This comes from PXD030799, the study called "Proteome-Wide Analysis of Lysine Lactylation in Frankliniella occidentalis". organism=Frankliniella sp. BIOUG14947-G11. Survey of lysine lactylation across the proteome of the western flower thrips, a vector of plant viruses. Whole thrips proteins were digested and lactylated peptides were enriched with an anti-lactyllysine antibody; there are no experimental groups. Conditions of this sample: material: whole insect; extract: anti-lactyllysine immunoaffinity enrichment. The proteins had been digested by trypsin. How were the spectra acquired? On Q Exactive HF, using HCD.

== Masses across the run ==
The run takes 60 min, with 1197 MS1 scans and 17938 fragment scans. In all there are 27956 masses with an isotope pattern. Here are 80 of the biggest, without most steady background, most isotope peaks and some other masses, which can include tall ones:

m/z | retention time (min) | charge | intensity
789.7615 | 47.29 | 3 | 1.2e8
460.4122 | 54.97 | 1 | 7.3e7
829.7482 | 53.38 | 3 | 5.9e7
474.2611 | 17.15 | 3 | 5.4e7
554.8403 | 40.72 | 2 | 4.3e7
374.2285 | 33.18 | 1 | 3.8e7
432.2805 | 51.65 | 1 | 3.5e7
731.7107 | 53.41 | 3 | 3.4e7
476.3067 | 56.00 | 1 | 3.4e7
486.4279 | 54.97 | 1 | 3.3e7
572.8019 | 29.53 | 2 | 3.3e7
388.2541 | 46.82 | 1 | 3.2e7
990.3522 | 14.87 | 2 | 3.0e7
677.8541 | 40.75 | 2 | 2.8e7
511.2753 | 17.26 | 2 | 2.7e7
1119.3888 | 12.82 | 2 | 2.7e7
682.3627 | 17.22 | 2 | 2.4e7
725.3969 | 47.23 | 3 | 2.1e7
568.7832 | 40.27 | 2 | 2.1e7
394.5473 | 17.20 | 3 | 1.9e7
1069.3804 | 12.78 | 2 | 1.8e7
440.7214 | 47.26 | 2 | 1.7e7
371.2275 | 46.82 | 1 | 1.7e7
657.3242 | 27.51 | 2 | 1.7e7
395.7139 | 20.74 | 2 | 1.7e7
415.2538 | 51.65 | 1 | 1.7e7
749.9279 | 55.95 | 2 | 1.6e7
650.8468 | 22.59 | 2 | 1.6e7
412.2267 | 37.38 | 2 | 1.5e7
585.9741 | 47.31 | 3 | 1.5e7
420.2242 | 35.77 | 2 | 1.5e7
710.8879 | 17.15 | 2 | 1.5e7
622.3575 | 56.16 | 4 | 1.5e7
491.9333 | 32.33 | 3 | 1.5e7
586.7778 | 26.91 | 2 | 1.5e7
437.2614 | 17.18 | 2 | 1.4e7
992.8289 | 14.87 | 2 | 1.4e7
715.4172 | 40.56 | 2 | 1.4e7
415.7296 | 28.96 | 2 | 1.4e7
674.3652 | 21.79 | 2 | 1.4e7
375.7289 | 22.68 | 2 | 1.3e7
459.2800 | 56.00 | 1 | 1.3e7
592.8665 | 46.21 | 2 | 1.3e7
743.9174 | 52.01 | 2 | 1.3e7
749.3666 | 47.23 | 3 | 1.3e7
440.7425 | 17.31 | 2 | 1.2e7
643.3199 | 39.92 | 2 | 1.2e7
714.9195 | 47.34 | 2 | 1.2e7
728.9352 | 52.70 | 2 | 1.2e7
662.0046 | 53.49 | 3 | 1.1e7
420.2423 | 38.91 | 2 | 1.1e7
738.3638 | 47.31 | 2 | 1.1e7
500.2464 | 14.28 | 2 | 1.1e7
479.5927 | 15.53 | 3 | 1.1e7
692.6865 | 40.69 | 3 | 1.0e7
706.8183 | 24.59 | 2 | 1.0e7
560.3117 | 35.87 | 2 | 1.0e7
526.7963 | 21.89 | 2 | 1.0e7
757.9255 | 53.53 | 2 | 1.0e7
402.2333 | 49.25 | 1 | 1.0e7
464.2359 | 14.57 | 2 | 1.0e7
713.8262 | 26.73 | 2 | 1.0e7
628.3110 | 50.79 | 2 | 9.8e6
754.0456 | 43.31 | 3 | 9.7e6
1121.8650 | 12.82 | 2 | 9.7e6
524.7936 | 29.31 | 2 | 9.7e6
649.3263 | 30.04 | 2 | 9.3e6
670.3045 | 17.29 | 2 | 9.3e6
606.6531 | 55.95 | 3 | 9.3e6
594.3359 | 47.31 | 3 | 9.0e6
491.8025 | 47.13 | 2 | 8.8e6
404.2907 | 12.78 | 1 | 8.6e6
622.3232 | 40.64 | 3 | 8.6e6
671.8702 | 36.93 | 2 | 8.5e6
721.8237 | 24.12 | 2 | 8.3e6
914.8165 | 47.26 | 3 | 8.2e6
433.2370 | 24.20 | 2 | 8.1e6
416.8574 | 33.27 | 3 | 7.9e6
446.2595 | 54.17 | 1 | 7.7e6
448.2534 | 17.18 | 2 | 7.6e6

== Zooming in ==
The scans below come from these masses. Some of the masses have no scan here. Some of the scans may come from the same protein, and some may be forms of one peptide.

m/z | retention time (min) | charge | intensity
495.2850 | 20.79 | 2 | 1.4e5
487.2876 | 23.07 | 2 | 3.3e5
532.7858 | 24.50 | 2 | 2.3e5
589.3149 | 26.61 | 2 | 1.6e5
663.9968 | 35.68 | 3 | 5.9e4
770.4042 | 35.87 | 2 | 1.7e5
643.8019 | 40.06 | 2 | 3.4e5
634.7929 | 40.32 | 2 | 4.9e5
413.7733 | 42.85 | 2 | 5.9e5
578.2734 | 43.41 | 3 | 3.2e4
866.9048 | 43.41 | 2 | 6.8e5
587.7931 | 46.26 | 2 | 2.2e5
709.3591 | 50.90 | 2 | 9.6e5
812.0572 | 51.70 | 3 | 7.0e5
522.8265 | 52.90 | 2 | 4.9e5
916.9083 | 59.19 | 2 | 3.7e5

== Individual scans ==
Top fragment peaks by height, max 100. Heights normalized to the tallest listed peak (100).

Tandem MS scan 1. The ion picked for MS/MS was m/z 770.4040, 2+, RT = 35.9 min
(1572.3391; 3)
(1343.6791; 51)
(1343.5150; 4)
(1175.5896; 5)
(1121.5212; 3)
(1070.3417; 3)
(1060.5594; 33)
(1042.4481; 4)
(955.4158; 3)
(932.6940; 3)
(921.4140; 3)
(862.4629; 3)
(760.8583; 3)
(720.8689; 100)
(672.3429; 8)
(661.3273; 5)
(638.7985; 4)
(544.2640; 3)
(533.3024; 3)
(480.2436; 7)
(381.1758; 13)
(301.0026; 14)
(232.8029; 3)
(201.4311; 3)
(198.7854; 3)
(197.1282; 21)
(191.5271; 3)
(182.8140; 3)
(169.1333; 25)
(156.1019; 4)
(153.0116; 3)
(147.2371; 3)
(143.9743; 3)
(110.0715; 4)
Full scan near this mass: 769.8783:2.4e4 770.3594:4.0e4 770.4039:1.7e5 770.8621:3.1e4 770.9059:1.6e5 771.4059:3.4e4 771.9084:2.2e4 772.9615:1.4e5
Peak assignments:
* 169.1333 = a2
* 197.1282 = b2
* 381.1758 = internal PPAD
* 480.2436 = b5
* 533.3024 = y5
* 672.3429 = y12++
* 720.8689 = y13++
* 862.4629 = y7
* 1060.5594 = y9
* 1175.5896 = y10
* 1343.6791 = y12
Proposed sequence: VPPADPTK[+72.0211]EISGTR
Probability correct: 40%
Competing matches: n/a
From: Dihydrolipoyllysine-residue succinyltransferase component of 2-oxoglutarate dehydrogenase complex, mitochondrial (LOC113213820, A0A6J1T5C4, Frankliniella occidentalis), if the peptide is right

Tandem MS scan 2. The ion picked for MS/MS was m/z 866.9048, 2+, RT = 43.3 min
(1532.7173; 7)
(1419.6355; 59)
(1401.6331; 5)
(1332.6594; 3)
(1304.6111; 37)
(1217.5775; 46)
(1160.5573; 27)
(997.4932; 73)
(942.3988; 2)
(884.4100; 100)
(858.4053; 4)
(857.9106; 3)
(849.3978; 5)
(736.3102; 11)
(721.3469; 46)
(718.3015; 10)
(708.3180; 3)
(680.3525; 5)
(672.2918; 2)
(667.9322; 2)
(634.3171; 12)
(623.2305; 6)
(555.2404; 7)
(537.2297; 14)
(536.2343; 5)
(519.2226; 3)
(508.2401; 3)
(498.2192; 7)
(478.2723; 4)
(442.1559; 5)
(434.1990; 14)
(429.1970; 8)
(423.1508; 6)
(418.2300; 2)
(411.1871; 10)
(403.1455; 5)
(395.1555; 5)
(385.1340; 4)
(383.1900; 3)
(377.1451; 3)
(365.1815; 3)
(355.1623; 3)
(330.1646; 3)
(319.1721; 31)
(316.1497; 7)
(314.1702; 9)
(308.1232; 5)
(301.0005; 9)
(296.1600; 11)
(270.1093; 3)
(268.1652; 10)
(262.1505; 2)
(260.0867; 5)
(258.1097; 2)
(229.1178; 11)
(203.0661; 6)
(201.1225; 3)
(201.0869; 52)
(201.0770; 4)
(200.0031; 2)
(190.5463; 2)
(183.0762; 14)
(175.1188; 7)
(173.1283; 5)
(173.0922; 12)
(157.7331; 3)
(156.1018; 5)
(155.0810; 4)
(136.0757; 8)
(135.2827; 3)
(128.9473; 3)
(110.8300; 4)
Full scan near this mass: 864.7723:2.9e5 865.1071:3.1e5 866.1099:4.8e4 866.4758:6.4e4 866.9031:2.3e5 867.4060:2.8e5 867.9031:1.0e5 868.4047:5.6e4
Peak assignments:
* 136.0757 = Y immonium
* 173.0922 = a2
* 175.1188 = y1
* 183.0762 = b2-H2O
* 201.0869 = b2
* 201.1225 = internal ID-CO
* 203.0661 = internal DS
* 229.1178 = internal ID
* 260.0867 = internal DSG
* 262.1505 = y2
* 296.1600 = b3-H2O
* 308.1232 = internal SGY
* 314.1702 = b3
* 316.1497 = internal K[+72.0211]D
* 319.1721 = y3
* 411.1871 = b4-H2O
* 423.1508 = internal DSGY
* 429.1970 = b4
* 434.1990 = y4
* 498.2192 = b5-H2O
* 555.2404 = b6-H2O
* 634.3171 = y5
* 708.3180 = a7
* 718.3015 = b7-H2O
* 721.3469 = y6
* 736.3102 = b7
* 849.3978 = b8
* 884.4100 = y7
* 997.4932 = y8
* 1160.5573 = y9
* 1217.5775 = y10
* 1304.6111 = y11
* 1401.6331 = y12-H2O
* 1419.6355 = y12
* 1532.7173 = y13
Proposed sequence: EAIDSGYIYSK[+72.0211]DGSR
Probability correct: 90%
Competing matches: n/a
From: Allergen Cr-PI-like (LOC113208947, A0A6J1SMP2, Frankliniella occidentalis)

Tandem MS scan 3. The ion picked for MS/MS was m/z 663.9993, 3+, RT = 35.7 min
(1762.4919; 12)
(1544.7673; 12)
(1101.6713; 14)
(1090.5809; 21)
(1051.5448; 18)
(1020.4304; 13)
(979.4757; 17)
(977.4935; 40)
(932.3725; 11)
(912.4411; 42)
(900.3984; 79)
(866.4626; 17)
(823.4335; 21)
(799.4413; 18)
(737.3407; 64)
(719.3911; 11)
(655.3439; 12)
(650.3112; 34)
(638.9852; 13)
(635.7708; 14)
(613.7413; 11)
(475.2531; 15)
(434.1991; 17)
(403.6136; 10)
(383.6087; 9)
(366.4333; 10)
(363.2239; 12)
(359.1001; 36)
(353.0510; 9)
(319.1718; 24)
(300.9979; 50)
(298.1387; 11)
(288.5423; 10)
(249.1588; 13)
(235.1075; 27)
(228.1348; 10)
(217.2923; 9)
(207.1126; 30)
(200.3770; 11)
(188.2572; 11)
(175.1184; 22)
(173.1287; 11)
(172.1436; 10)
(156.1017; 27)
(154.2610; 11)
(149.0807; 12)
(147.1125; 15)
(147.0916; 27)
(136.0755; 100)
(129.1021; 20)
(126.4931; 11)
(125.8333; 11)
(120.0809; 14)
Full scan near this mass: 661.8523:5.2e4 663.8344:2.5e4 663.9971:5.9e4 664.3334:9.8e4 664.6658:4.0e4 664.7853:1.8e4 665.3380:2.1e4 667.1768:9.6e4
Peak assignments:
* 136.0755 = Y immonium
* 175.1184 = y1
* 319.1718 = y3
* 434.1991 = y4
* 977.4935 = b9
* 1090.5809 = b10
Proposed sequence: IKEAIDSGYIYSK[+86.0368]DGSR selected as M+2
Probability correct: 40%
Competing matches: n/a
From: Allergen Cr-PI-like (LOC113208947, A0A6J1SMP2, Frankliniella occidentalis), if the peptide is right

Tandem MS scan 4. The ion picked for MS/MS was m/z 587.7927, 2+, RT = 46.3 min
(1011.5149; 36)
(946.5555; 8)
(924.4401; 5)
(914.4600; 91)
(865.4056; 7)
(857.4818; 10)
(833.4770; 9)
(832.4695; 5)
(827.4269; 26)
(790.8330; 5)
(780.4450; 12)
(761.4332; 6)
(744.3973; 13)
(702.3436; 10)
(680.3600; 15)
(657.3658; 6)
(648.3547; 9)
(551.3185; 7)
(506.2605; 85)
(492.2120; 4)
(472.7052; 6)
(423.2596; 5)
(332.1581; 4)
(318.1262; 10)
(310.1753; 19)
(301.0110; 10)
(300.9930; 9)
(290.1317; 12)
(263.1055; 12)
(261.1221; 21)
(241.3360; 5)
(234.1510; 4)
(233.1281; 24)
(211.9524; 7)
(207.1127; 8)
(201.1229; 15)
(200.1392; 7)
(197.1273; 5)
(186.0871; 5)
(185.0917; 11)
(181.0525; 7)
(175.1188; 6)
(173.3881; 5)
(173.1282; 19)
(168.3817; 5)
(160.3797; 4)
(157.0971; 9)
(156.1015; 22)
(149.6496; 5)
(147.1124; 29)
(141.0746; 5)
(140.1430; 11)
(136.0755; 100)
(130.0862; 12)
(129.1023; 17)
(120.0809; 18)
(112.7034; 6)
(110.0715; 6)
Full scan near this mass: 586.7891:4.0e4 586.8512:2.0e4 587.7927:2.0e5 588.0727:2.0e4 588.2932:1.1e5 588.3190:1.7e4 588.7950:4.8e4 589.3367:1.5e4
Peak assignments:
* 120.0809 = F immonium
* 129.1023 = y1-H2O
* 130.0862 = y1-NH3
* 136.0755 = Y immonium
* 147.1124 = y1
* 157.0971 = internal PS-CO
* 185.0917 = internal PS
* 233.1281 = a2
* 261.1221 = b2
* 310.1753 = y2
* 332.1581 = internal PSF
* 423.2596 = y3
* 506.2605 = y8++
* 551.3185 = y4
* 680.3600 = y5
* 702.3436 = internal PSFEQI
* 827.4269 = y6
* 865.4056 = b7
* 914.4600 = y7
* 1011.5149 = y8
Proposed sequence: YPSFEQIYK
Probability correct: 99%
Competing matches: n/a
From: Allergen Cr-PI-like (LOC113208947, A0A6J1SMP2, Frankliniella occidentalis)

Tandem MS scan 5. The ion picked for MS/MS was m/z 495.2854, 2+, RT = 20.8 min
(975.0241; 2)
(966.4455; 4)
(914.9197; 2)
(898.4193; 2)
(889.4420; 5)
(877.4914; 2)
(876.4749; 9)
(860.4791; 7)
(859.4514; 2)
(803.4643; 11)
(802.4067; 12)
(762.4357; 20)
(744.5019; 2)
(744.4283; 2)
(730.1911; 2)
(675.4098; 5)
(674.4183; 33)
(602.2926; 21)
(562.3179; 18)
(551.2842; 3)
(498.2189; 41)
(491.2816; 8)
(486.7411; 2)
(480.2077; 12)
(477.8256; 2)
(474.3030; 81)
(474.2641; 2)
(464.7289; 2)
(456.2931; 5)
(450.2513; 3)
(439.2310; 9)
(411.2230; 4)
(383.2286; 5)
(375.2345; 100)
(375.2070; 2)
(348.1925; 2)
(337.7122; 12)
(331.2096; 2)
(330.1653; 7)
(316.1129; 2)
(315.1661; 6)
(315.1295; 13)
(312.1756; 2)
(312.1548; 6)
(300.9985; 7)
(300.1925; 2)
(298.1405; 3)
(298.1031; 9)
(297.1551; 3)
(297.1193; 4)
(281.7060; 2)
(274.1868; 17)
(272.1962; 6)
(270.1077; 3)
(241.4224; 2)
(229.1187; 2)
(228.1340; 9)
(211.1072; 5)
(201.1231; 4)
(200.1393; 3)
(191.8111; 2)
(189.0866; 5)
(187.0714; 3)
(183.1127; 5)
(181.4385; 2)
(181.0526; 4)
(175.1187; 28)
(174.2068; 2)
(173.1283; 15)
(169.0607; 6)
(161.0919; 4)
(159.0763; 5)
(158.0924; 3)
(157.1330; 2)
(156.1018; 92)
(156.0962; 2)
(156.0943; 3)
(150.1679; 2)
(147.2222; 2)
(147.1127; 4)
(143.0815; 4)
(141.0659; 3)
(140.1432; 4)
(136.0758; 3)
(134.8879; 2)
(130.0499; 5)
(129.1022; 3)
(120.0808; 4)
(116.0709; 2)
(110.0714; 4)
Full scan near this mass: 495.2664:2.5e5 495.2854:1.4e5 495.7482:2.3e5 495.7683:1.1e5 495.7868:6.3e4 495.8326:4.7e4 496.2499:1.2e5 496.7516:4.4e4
Peak assignments:
* 110.0714 = H immonium
* 158.0924 = y1-NH3
* 175.1187 = y1
* 200.1393 = a2
* 211.1072 = b2-NH3
* 228.1340 = b2
* 297.1551 = b3-H2O
* 298.1405 = b3-NH3
* 312.1756 = y2
* 315.1661 = b3
* 411.2230 = b4-NH3
* 562.3179 = y4
* 675.4098 = y5
* 744.4283 = y6-H2O
* 762.4357 = y6
* 859.4514 = y7-NH3
* 876.4749 = y7
Proposed sequence: LNSIHLHR
Probability correct: 45%
Competing matches: INSLASK[+72.0211]GK - 45%
The evidence is split between these peptides.

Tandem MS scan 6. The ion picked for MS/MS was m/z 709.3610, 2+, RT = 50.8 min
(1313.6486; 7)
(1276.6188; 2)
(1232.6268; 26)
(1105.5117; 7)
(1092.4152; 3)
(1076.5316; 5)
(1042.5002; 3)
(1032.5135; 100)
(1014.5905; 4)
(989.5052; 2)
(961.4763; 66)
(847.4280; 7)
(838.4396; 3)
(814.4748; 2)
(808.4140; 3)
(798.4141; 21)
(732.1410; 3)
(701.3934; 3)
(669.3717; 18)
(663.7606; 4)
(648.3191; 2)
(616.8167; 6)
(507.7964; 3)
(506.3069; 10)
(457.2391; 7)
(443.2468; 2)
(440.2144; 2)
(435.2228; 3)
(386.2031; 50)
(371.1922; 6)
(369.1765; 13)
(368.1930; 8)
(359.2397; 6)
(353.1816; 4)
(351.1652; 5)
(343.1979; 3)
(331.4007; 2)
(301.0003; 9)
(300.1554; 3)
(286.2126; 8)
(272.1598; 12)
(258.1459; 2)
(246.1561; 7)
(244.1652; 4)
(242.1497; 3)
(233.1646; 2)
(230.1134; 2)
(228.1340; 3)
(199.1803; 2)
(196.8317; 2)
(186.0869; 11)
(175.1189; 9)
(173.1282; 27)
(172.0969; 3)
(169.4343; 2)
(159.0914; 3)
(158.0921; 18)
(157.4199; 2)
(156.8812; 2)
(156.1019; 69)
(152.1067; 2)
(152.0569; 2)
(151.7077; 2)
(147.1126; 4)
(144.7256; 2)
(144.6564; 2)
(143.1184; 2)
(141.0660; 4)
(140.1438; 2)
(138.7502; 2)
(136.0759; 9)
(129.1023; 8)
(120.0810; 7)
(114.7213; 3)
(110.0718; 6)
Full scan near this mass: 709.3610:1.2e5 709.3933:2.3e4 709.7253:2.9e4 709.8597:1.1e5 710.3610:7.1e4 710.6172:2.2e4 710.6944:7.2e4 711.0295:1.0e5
Peak assignments:
* 120.0810 = F immonium
* 136.0759 = Y immonium
* 158.0921 = a2
* 175.1189 = y1
* 186.0869 = b2
* 244.1652 = internal AK[+72.0211]-CO
* 246.1561 = y2
* 272.1598 = internal AK[+72.0211]
* 343.1979 = internal AK[+72.0211]A
* 359.2397 = y3
* 368.1930 = b3-H2O
* 369.1765 = b3-NH3
* 386.2031 = b3
* 435.2228 = internal K[+72.0211]AY
* 440.2144 = b4-NH3
* 457.2391 = b4
* 506.3069 = y4
* 616.8167 = y9++
* 669.3717 = y5
* 798.4141 = y6
* 961.4763 = y7
* 1032.5135 = y8
* 1232.6268 = y9
Proposed sequence: NAK[+72.0211]AYEYFIAR
Probability correct: 90%
Competing matches: n/a
From: Allergen Cr-PI-like (LOC113208947, A0A6J1SMP2, Frankliniella occidentalis)

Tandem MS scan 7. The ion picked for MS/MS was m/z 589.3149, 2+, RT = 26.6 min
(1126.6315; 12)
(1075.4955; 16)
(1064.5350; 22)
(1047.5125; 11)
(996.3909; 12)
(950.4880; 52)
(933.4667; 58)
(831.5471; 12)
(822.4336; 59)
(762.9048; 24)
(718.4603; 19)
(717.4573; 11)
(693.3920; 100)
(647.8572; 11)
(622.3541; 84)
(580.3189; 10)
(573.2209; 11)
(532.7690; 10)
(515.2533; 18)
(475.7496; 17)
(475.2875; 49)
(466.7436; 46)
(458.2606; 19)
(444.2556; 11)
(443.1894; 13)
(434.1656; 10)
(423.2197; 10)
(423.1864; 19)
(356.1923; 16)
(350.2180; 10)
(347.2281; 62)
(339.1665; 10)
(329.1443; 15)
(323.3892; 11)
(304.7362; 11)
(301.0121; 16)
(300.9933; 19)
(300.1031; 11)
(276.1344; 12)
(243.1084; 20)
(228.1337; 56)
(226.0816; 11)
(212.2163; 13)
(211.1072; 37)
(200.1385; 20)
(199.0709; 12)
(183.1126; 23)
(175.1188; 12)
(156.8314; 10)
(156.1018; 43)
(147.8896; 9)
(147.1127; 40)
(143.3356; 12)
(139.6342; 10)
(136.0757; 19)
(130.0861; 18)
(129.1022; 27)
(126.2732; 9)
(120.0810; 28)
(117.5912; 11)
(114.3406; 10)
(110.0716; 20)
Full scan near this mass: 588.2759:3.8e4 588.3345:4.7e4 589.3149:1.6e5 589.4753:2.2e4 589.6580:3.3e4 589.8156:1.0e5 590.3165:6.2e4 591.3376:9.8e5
Peak assignments:
* 120.0810 = F immonium
* 129.1022 = y1-H2O
* 130.0861 = y1-NH3
* 147.1127 = y1
* 200.1385 = a2
* 211.1072 = b2-NH3
* 228.1337 = b2
* 243.1084 = internal NQ
* 276.1344 = internal FQ
* 329.1443 = internal QEA
* 339.1665 = b3-NH3
* 347.2281 = y2
* 356.1923 = b3
* 443.1894 = internal NQEA
* 458.2606 = y3-NH3
* 466.7436 = y7-H2O++
* 475.2875 = y3
* 475.7496 = y7++
* 532.7690 = y8++
* 622.3541 = y4
* 693.3920 = y5
* 822.4336 = y6
* 933.4667 = y7-NH3
* 950.4880 = y7
* 1047.5125 = y8-NH3
* 1064.5350 = y8
Proposed sequence: LNQEAFQK[+72.0211]K
Probability correct: 90%
Competing matches: n/a
From: Dihydrolipoyllysine-residue succinyltransferase component of 2-oxoglutarate dehydrogenase complex, mitochondrial (LOC113213820, A0A6J1T5C4, Frankliniella occidentalis)

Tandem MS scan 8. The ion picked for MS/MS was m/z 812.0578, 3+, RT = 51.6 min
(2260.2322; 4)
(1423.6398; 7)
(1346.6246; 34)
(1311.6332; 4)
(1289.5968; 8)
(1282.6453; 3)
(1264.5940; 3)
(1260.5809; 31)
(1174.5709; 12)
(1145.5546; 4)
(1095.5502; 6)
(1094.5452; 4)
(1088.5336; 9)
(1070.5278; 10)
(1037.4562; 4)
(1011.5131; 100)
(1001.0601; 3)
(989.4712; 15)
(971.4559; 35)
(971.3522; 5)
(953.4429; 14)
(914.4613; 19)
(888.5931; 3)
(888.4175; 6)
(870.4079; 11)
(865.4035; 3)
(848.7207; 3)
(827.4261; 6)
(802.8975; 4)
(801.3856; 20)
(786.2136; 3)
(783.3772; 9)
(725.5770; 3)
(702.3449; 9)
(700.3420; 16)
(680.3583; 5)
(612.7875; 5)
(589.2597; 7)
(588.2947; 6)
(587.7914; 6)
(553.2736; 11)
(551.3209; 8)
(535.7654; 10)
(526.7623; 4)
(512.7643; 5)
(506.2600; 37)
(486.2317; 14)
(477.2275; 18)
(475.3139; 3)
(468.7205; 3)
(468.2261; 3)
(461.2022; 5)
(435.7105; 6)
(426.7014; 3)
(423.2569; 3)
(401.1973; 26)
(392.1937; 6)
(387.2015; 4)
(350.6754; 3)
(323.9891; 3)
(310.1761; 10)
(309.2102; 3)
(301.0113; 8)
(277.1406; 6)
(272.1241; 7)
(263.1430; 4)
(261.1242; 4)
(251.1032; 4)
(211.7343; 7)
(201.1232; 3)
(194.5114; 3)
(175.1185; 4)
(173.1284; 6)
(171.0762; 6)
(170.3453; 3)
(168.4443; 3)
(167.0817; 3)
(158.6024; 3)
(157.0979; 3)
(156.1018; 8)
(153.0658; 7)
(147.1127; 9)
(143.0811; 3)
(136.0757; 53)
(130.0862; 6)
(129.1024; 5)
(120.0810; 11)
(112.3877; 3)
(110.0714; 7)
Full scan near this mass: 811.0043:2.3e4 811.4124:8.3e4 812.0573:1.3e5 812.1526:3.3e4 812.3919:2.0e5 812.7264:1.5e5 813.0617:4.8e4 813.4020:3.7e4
Relative to scan 4, the neutral mass is about 1259.58 Da heavier. The peaks in common include that scan's y2, y3, y4, y5, y6, y7, y8 and y8++.
Peak assignments:
* 110.0714 = H immonium
* 120.0810 = F immonium
* 129.1024 = y1-H2O
* 130.0862 = y1-NH3
* 136.0757 = Y immonium
* 147.1127 = y1
* 157.0979 = internal VG
* 173.1284 = internal TV-CO
* 201.1232 = internal TV
* 261.1242 = internal YP
* 272.1241 = internal VGD
* 277.1406 = b4++
* 310.1761 = y2
* 350.6754 = b5++
* 392.1937 = b6-H2O++
* 401.1973 = b6++
* 423.2569 = y3
* 435.7105 = b7-H2O++
* 461.2022 = internal PSFE
* 486.2317 = b8-H2O++
* 506.2600 = y8++
* 535.7654 = b9-H2O++
* 551.3209 = y4
* 553.2736 = b4
* 587.7914 = y9++
* 588.2947 = y9++ iso1
* 589.2597 = internal PSFEQ
* 680.3583 = y5
* 700.3420 = b5
* 702.3449 = internal PSFEQI
* 783.3772 = b6-H2O
* 801.3856 = b6
* 827.4261 = y6
* 870.4079 = b7-H2O
* 888.4175 = b7
* 914.4613 = y7
* 971.4559 = b8-H2O
* 989.4712 = b8
* 1011.5131 = y8
* 1070.5278 = b9-H2O
* 1088.5336 = b9
* 1145.5546 = b10
* 1174.5709 = y9
* 1260.5809 = b11
* 1289.5968 = y10
* 1346.6246 = y11
* 1423.6398 = b12
Proposed sequence: HSK[+72.0211]QFTSTVGDYPSFEQIYK
Probability correct: 90%
Competing matches: n/a
From: Allergen Cr-PI-like (LOC113208947, A0A6J1SMP2, Frankliniella occidentalis)

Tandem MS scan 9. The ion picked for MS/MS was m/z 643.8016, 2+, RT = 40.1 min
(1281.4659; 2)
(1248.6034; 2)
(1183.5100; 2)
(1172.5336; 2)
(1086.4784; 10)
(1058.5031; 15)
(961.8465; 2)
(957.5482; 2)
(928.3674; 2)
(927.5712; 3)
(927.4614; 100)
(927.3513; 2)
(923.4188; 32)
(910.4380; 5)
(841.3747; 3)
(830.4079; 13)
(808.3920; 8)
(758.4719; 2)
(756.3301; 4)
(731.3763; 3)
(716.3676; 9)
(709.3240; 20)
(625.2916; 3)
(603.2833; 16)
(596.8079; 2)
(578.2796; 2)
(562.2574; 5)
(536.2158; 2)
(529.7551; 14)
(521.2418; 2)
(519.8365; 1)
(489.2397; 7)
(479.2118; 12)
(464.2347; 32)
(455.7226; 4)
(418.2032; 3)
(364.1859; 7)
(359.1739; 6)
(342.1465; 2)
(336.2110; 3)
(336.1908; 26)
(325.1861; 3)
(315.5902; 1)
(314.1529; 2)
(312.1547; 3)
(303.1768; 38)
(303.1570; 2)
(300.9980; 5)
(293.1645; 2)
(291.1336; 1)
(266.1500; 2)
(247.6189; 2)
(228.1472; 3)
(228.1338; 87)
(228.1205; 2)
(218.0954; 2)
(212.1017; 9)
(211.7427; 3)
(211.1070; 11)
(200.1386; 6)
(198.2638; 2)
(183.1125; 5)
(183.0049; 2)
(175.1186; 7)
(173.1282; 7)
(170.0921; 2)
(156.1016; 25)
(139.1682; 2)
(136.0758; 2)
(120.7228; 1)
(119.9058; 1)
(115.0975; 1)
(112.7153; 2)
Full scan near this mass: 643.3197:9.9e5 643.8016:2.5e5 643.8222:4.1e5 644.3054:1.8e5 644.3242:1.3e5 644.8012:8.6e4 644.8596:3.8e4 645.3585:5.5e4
Peak assignments:
* 136.0758 = Y immonium
* 173.1282 = a1
* 175.1186 = y1
* 336.1908 = a2
* 364.1859 = b2
* 479.2118 = b3
* 562.2574 = y5
* 578.2796 = b4
* 709.3240 = y6
* 808.3920 = y7
* 923.4188 = y8
* 1086.4784 = y9
Proposed sequence: K[+72.0211]YDVFNSADR
Probability correct: 90%
Competing matches: n/a
From: Allergen Cr-PI-like (LOC113208947, A0A6J1SMP2, Frankliniella occidentalis)

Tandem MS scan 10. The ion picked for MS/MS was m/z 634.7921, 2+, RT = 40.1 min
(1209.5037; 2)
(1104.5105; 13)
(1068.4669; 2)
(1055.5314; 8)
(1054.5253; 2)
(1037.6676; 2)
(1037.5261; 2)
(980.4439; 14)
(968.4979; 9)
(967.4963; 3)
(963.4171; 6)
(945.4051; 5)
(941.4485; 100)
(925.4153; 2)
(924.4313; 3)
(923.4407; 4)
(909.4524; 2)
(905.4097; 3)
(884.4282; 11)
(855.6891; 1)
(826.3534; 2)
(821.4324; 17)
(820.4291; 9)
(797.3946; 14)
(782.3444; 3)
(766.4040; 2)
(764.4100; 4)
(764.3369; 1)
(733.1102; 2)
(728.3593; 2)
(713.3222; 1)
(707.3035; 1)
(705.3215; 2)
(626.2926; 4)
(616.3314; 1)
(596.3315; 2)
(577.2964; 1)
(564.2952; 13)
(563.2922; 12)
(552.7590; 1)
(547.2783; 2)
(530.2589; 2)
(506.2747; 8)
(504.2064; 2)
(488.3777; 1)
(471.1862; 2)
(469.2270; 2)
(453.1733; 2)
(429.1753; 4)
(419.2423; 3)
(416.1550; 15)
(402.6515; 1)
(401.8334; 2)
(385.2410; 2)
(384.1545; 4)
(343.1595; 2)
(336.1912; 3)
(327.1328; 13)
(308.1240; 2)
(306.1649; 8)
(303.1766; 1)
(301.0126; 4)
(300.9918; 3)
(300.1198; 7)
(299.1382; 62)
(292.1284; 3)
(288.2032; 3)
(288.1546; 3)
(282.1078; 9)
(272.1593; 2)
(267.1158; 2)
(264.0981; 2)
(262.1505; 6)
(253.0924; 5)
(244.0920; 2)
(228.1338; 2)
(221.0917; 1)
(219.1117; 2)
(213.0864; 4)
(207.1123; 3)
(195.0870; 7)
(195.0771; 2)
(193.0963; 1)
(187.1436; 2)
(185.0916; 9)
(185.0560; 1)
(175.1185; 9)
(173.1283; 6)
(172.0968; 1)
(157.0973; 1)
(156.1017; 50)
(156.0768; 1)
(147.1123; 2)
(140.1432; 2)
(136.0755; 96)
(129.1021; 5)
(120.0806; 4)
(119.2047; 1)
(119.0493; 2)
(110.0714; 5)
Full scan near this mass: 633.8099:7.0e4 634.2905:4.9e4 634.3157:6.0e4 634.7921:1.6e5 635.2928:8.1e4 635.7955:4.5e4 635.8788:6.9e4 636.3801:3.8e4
Peak assignments:
* 136.0755 = Y immonium
* 175.1185 = y1
* 193.0963 = internal YG-CO
* 221.0917 = internal YG
* 288.2032 = y2
* 292.1284 = internal YQ
* 299.1382 = a2
* 308.1240 = internal YGS
* 327.1328 = b2
* 384.1545 = b3
* 419.2423 = y3
* 453.1733 = b4-H2O
* 471.1862 = b4
* 506.2747 = y4
* 552.7590 = y9++
* 797.3946 = y6
* 884.4282 = y7
* 923.4407 = y8-H2O
* 941.4485 = y8
* 1104.5105 = y9
Proposed sequence: YYGSYQSMLR selected as M+1
Probability correct: 99%
Competing matches: n/a
From: Allergen Cr-PI-like (LOC113208947, A0A6J1SMP2, Frankliniella occidentalis)

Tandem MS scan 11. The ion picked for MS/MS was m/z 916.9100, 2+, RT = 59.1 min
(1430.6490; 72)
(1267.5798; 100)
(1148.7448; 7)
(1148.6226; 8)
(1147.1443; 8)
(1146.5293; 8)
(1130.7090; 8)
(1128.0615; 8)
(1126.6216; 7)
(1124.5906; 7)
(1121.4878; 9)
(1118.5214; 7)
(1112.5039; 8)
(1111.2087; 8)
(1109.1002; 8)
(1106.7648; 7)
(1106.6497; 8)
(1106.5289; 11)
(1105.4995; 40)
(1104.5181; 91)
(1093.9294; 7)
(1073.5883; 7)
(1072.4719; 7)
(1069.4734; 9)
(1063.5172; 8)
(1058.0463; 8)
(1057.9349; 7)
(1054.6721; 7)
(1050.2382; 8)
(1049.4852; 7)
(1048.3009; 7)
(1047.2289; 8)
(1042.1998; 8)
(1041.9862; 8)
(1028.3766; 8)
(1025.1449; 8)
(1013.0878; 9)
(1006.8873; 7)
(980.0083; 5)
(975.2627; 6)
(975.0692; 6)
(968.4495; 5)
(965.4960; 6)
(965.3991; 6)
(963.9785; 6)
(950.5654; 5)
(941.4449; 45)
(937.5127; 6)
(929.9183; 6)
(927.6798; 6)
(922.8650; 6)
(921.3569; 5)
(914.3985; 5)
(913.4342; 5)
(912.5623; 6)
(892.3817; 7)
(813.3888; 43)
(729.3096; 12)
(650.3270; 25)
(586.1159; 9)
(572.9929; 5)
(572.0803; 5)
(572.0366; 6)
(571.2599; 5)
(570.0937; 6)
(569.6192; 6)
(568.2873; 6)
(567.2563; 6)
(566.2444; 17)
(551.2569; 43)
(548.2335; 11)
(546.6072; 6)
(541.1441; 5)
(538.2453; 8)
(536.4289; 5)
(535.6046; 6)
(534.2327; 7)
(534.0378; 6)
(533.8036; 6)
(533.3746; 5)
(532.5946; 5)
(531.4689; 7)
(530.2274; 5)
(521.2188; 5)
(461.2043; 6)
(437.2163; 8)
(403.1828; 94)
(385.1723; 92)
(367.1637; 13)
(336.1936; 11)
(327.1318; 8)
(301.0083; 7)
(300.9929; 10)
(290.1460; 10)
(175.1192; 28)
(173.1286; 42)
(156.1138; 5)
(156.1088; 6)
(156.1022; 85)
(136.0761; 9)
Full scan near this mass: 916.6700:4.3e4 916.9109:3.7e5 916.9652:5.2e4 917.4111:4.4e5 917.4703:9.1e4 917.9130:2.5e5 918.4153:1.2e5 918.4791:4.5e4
Peak assignments:
* 136.0761 = Y immonium
* 175.1192 = y1
* 290.1460 = y2
* 327.1318 = internal YY
* 385.1723 = b3-H2O
* 403.1828 = b3
* 437.2163 = y3
* 534.2327 = y4-NH3
* 548.2335 = b4-H2O
* 551.2569 = y4
* 566.2444 = b4
* 650.3270 = y5
* 729.3096 = b5
* 813.3888 = y6
* 892.3817 = b6
* 941.4449 = y7
* 1104.5181 = y8
* 1267.5798 = y9
* 1430.6490 = y10
Proposed sequence: DSK[+72.0211]YYYQYVNFDR
Probability correct: 90%
Competing matches: n/a
From: Allergen Cr-PI-like (LOC113208947, A0A6J1SMP2, Frankliniella occidentalis)

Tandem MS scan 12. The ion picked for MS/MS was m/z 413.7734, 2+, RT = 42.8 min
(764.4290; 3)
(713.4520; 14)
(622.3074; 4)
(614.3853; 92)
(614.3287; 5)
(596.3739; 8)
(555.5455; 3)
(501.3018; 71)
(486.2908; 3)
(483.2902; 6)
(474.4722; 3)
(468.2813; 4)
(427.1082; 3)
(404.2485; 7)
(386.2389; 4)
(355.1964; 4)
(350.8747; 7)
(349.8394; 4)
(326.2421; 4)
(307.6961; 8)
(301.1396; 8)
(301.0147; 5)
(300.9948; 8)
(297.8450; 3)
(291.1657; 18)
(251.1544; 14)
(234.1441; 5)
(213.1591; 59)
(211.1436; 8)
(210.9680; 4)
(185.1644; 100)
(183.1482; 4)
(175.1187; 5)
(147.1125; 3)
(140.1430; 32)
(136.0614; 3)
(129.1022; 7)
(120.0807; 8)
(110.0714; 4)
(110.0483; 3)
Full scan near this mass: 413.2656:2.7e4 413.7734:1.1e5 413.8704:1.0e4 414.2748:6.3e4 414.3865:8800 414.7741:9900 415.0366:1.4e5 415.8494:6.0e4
Peak assignments:
* 129.1022 = y1-H2O
* 147.1125 = y1
* 183.1482 = internal LP-CO
* 185.1644 = a2
* 211.1436 = internal LP
* 213.1591 = b2
* 234.1441 = y2
* 251.1544 = y5++
* 291.1657 = y3
* 307.6961 = y6++
* 326.2421 = b3
* 355.1964 = internal PLGS
* 386.2389 = y4-H2O
* 404.2485 = y4
* 483.2902 = y5-H2O
* 501.3018 = y5
* 596.3739 = y6-H2O
* 614.3853 = y6
* 713.4520 = y7
Proposed sequence: LVLPLGSK
Probability correct: 99%
Competing matches: n/a
From: Allergen Cr-PI-like (LOC113208947, A0A6J1SMP2, Frankliniella occidentalis)

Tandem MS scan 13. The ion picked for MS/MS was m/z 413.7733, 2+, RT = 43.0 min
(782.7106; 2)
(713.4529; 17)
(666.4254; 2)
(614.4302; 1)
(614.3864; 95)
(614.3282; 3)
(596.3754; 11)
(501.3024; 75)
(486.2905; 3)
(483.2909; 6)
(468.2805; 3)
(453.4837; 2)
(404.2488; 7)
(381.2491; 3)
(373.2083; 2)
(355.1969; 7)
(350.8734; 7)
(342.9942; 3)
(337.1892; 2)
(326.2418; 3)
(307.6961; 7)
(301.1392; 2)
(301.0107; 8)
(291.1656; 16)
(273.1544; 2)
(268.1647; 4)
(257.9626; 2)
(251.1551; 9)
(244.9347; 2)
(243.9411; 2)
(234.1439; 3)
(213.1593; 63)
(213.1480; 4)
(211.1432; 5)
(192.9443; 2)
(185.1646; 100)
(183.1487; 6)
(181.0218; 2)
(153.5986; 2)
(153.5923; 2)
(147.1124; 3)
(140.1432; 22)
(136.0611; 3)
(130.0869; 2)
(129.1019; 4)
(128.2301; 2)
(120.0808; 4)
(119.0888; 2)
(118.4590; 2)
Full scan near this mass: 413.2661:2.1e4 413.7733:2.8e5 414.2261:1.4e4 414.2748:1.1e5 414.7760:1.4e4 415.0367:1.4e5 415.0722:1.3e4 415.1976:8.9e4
Same precursor as scan 12 and at about the same time. Recurring here: scan 12's y2, y3, y4, y5, y5++, y6, y6++ and y7.
Peak assignments:
* 129.1019 = y1-H2O
* 130.0869 = y1-NH3
* 147.1124 = y1
* 183.1487 = internal LP-CO
* 185.1646 = a2
* 211.1432 = internal LP
* 213.1593 = b2
* 234.1439 = y2
* 251.1551 = y5++
* 268.1647 = internal PLG
* 273.1544 = y3-H2O
* 291.1656 = y3
* 307.6961 = y6++
* 326.2418 = b3
* 355.1969 = internal PLGS
* 381.2491 = internal LPLG
* 404.2488 = y4
* 483.2909 = y5-H2O
* 501.3024 = y5
* 596.3754 = y6-H2O
* 614.3864 = y6
* 713.4529 = y7
Proposed sequence: LVLPLGSK
Probability correct: 99%
Competing matches: n/a
From: Allergen Cr-PI-like (LOC113208947, A0A6J1SMP2, Frankliniella occidentalis)

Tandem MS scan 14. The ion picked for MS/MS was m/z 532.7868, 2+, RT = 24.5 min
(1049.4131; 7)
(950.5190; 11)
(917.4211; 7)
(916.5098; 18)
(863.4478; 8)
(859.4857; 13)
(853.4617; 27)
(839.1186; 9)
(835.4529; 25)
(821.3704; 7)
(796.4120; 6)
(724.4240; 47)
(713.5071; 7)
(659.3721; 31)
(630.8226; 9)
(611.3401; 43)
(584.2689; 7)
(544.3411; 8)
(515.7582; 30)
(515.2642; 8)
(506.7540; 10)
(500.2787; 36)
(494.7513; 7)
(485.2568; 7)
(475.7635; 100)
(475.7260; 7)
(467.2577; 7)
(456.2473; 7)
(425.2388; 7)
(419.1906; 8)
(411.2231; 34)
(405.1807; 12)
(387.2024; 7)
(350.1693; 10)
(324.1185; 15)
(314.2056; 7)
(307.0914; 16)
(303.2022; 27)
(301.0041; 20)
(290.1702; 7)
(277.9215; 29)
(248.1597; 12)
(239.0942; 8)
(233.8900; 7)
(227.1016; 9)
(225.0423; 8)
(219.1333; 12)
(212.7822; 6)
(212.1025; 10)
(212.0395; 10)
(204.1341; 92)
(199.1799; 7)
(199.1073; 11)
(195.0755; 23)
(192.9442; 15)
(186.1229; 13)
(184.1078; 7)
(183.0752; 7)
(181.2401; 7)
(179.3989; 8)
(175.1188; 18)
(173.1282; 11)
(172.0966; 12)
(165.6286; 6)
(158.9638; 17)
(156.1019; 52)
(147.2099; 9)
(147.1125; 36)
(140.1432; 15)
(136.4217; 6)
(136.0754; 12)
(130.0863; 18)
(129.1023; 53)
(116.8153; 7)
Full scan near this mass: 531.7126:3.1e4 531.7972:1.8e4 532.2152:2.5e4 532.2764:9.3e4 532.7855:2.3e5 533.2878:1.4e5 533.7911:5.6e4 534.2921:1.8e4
Peak assignments:
* 129.1023 = y1-H2O
* 130.0863 = y1-NH3
* 136.0754 = Y immonium
* 147.1125 = y1
* 184.1078 = a2
* 195.0755 = b2-NH3
* 212.1025 = b2
* 248.1597 = y2
* 324.1185 = b3-NH3
* 411.2231 = y3
* 475.7635 = y7++
* 611.3401 = y4
* 724.4240 = y5
* 835.4529 = y6-H2O
* 853.4617 = y6
* 950.5190 = y7
Proposed sequence: NPEIK[+72.0211]YTK
Probability correct: 90%
Competing matches: n/a
From: Aldehyde dehydrogenase 1A1 (LOC113206847, A0A6J1SCW7, Frankliniella occidentalis)

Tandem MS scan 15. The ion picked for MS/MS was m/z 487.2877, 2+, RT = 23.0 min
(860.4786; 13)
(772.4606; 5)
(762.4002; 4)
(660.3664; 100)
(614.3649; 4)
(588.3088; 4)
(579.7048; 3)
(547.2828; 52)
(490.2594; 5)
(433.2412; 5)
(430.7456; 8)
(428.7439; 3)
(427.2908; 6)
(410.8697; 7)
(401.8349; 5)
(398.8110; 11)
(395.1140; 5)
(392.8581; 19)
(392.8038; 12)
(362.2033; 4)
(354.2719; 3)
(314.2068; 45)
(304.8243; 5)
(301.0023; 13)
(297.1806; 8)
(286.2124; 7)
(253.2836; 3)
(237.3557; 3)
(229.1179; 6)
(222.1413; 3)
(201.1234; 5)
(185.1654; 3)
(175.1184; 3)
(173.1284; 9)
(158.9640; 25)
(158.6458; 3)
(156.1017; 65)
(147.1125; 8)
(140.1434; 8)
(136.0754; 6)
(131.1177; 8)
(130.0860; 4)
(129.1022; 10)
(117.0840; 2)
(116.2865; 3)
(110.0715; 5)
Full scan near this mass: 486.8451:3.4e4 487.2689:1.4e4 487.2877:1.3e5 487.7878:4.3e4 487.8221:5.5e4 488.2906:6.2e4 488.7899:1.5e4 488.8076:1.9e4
Peak assignments:
* 129.1022 = y1-H2O
* 130.0860 = y1-NH3
* 147.1125 = y1
* 201.1234 = y2-NH3
* 286.2124 = a2
* 297.1806 = b2-NH3
* 314.2068 = b2
* 362.2033 = y4
* 427.2908 = b3
* 430.7456 = y9++
* 433.2412 = y5
* 490.2594 = y6
* 547.2828 = y7
* 660.3664 = y8
* 860.4786 = y9
Proposed sequence: LK[+72.0211]LGGAGSAK
Probability correct: 90%
Competing matches: n/a
From: Dihydrolipoyllysine-residue succinyltransferase component of 2-oxoglutarate dehydrogenase complex, mitochondrial (LOC113213820, A0A6J1T5C4, Frankliniella occidentalis)

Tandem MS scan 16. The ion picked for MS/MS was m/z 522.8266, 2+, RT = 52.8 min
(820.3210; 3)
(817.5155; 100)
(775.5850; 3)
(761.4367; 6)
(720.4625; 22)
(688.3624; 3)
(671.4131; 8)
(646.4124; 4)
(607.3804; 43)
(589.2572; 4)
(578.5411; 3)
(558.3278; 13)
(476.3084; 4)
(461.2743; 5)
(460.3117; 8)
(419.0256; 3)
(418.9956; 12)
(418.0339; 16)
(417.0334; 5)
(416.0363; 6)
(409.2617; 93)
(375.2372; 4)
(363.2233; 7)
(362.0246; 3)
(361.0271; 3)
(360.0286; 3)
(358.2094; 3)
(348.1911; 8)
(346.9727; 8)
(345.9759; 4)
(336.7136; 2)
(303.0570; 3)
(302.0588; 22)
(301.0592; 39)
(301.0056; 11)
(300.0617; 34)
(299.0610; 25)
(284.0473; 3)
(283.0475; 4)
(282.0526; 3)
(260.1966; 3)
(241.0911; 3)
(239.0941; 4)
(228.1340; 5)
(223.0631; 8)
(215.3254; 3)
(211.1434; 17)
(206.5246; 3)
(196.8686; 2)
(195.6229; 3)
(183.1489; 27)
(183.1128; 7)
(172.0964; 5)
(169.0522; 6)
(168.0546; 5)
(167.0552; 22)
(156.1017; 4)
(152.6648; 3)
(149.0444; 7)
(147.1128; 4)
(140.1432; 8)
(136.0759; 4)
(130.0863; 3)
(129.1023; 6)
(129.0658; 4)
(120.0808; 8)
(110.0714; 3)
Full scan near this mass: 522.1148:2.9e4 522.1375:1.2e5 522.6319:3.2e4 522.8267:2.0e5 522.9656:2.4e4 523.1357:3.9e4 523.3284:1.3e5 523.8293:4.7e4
Peak assignments:
* 120.0808 = F immonium
* 129.0658 = b2
* 129.1023 = y1-H2O
* 130.0863 = y1-NH3
* 147.1128 = y1
* 183.1489 = internal PL-CO
* 211.1434 = internal PL
* 228.1340 = b3
* 260.1966 = y2
* 348.1911 = internal FK[+72.0211]
* 358.2094 = internal PLF
* 409.2617 = y6++
* 460.3117 = y3
* 461.2743 = internal LFK[+72.0211]
* 558.3278 = internal PLFK[+72.0211]
* 607.3804 = y4
* 671.4131 = internal PLFK[+72.0211]L
* 720.4625 = y5
* 817.5155 = y6
Proposed sequence: AGVPLFK[+72.0211]LK
Probability correct: 90%
Competing matches: n/a
From: Dihydrolipoyllysine-residue succinyltransferase component of 2-oxoglutarate dehydrogenase complex, mitochondrial (LOC113213820, A0A6J1T5C4, Frankliniella occidentalis)

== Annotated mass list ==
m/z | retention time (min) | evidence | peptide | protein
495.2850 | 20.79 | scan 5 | LNSIHLHR (only a guess) | -
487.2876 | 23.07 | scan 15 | LK[+72.0211]LGGAGSAK | Dihydrolipoyllysine-residue succinyltransferase component of 2-oxoglutarate dehydrogenase complex, mitochondrial (A0A6J1T5C4)
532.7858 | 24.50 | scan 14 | NPEIK[+72.0211]YTK | Aldehyde dehydrogenase 1A1 (A0A6J1SCW7)
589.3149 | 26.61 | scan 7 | LNQEAFQK[+72.0211]K | Dihydrolipoyllysine-residue succinyltransferase component of 2-oxoglutarate dehydrogenase complex, mitochondrial (A0A6J1T5C4)
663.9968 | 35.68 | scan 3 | IKEAIDSGYIYSK[+86.0368]DGSR selected as M+2 (only a guess) | Allergen Cr-PI-like (A0A6J1SMP2), if the peptide is right
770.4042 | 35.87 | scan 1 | VPPADPTK[+72.0211]EISGTR (only a guess) | Dihydrolipoyllysine-residue succinyltransferase component of 2-oxoglutarate dehydrogenase complex, mitochondrial (A0A6J1T5C4), if the peptide is right
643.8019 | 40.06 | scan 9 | K[+72.0211]YDVFNSADR | Allergen Cr-PI-like (A0A6J1SMP2)
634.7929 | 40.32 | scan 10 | YYGSYQSMLR selected as M+1 | Allergen Cr-PI-like (A0A6J1SMP2)
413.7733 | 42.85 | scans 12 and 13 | LVLPLGSK | Allergen Cr-PI-like (A0A6J1SMP2)
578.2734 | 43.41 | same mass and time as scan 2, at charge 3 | EAIDSGYIYSK[+72.0211]DGSR | Allergen Cr-PI-like (A0A6J1SMP2)
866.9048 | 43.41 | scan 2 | EAIDSGYIYSK[+72.0211]DGSR | Allergen Cr-PI-like (A0A6J1SMP2)
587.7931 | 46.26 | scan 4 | YPSFEQIYK | Allergen Cr-PI-like (A0A6J1SMP2)
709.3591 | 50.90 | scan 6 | NAK[+72.0211]AYEYFIAR | Allergen Cr-PI-like (A0A6J1SMP2)
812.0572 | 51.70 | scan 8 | HSK[+72.0211]QFTSTVGDYPSFEQIYK | Allergen Cr-PI-like (A0A6J1SMP2)
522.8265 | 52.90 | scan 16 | AGVPLFK[+72.0211]LK | Dihydrolipoyllysine-residue succinyltransferase component of 2-oxoglutarate dehydrogenase complex, mitochondrial (A0A6J1T5C4)
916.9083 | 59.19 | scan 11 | DSK[+72.0211]YYYQYVNFDR | Allergen Cr-PI-like (A0A6J1SMP2)

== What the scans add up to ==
- Scans 2, 4, 6, 8, 9, 10, 11, 12 and 13: 8 peptides of Allergen Cr-PI-like (LOC113208947, A0A6J1SMP2, Frankliniella occidentalis). These scans cover residues 224-233, 236-246, 494-508, 536-545, 709-721, 746-765 and 792-799 of its 884 residues. Scan 3 may belong here too.
- Scans 7, 15 and 16: 3 peptides of Dihydrolipoyllysine-residue succinyltransferase component of 2-oxoglutarate dehydrogenase complex, mitochondrial (LOC113213820, A0A6J1T5C4, Frankliniella occidentalis). These scans cover residues 150-166 and 295-303 of its 481 residues. Scan 1 may belong here too.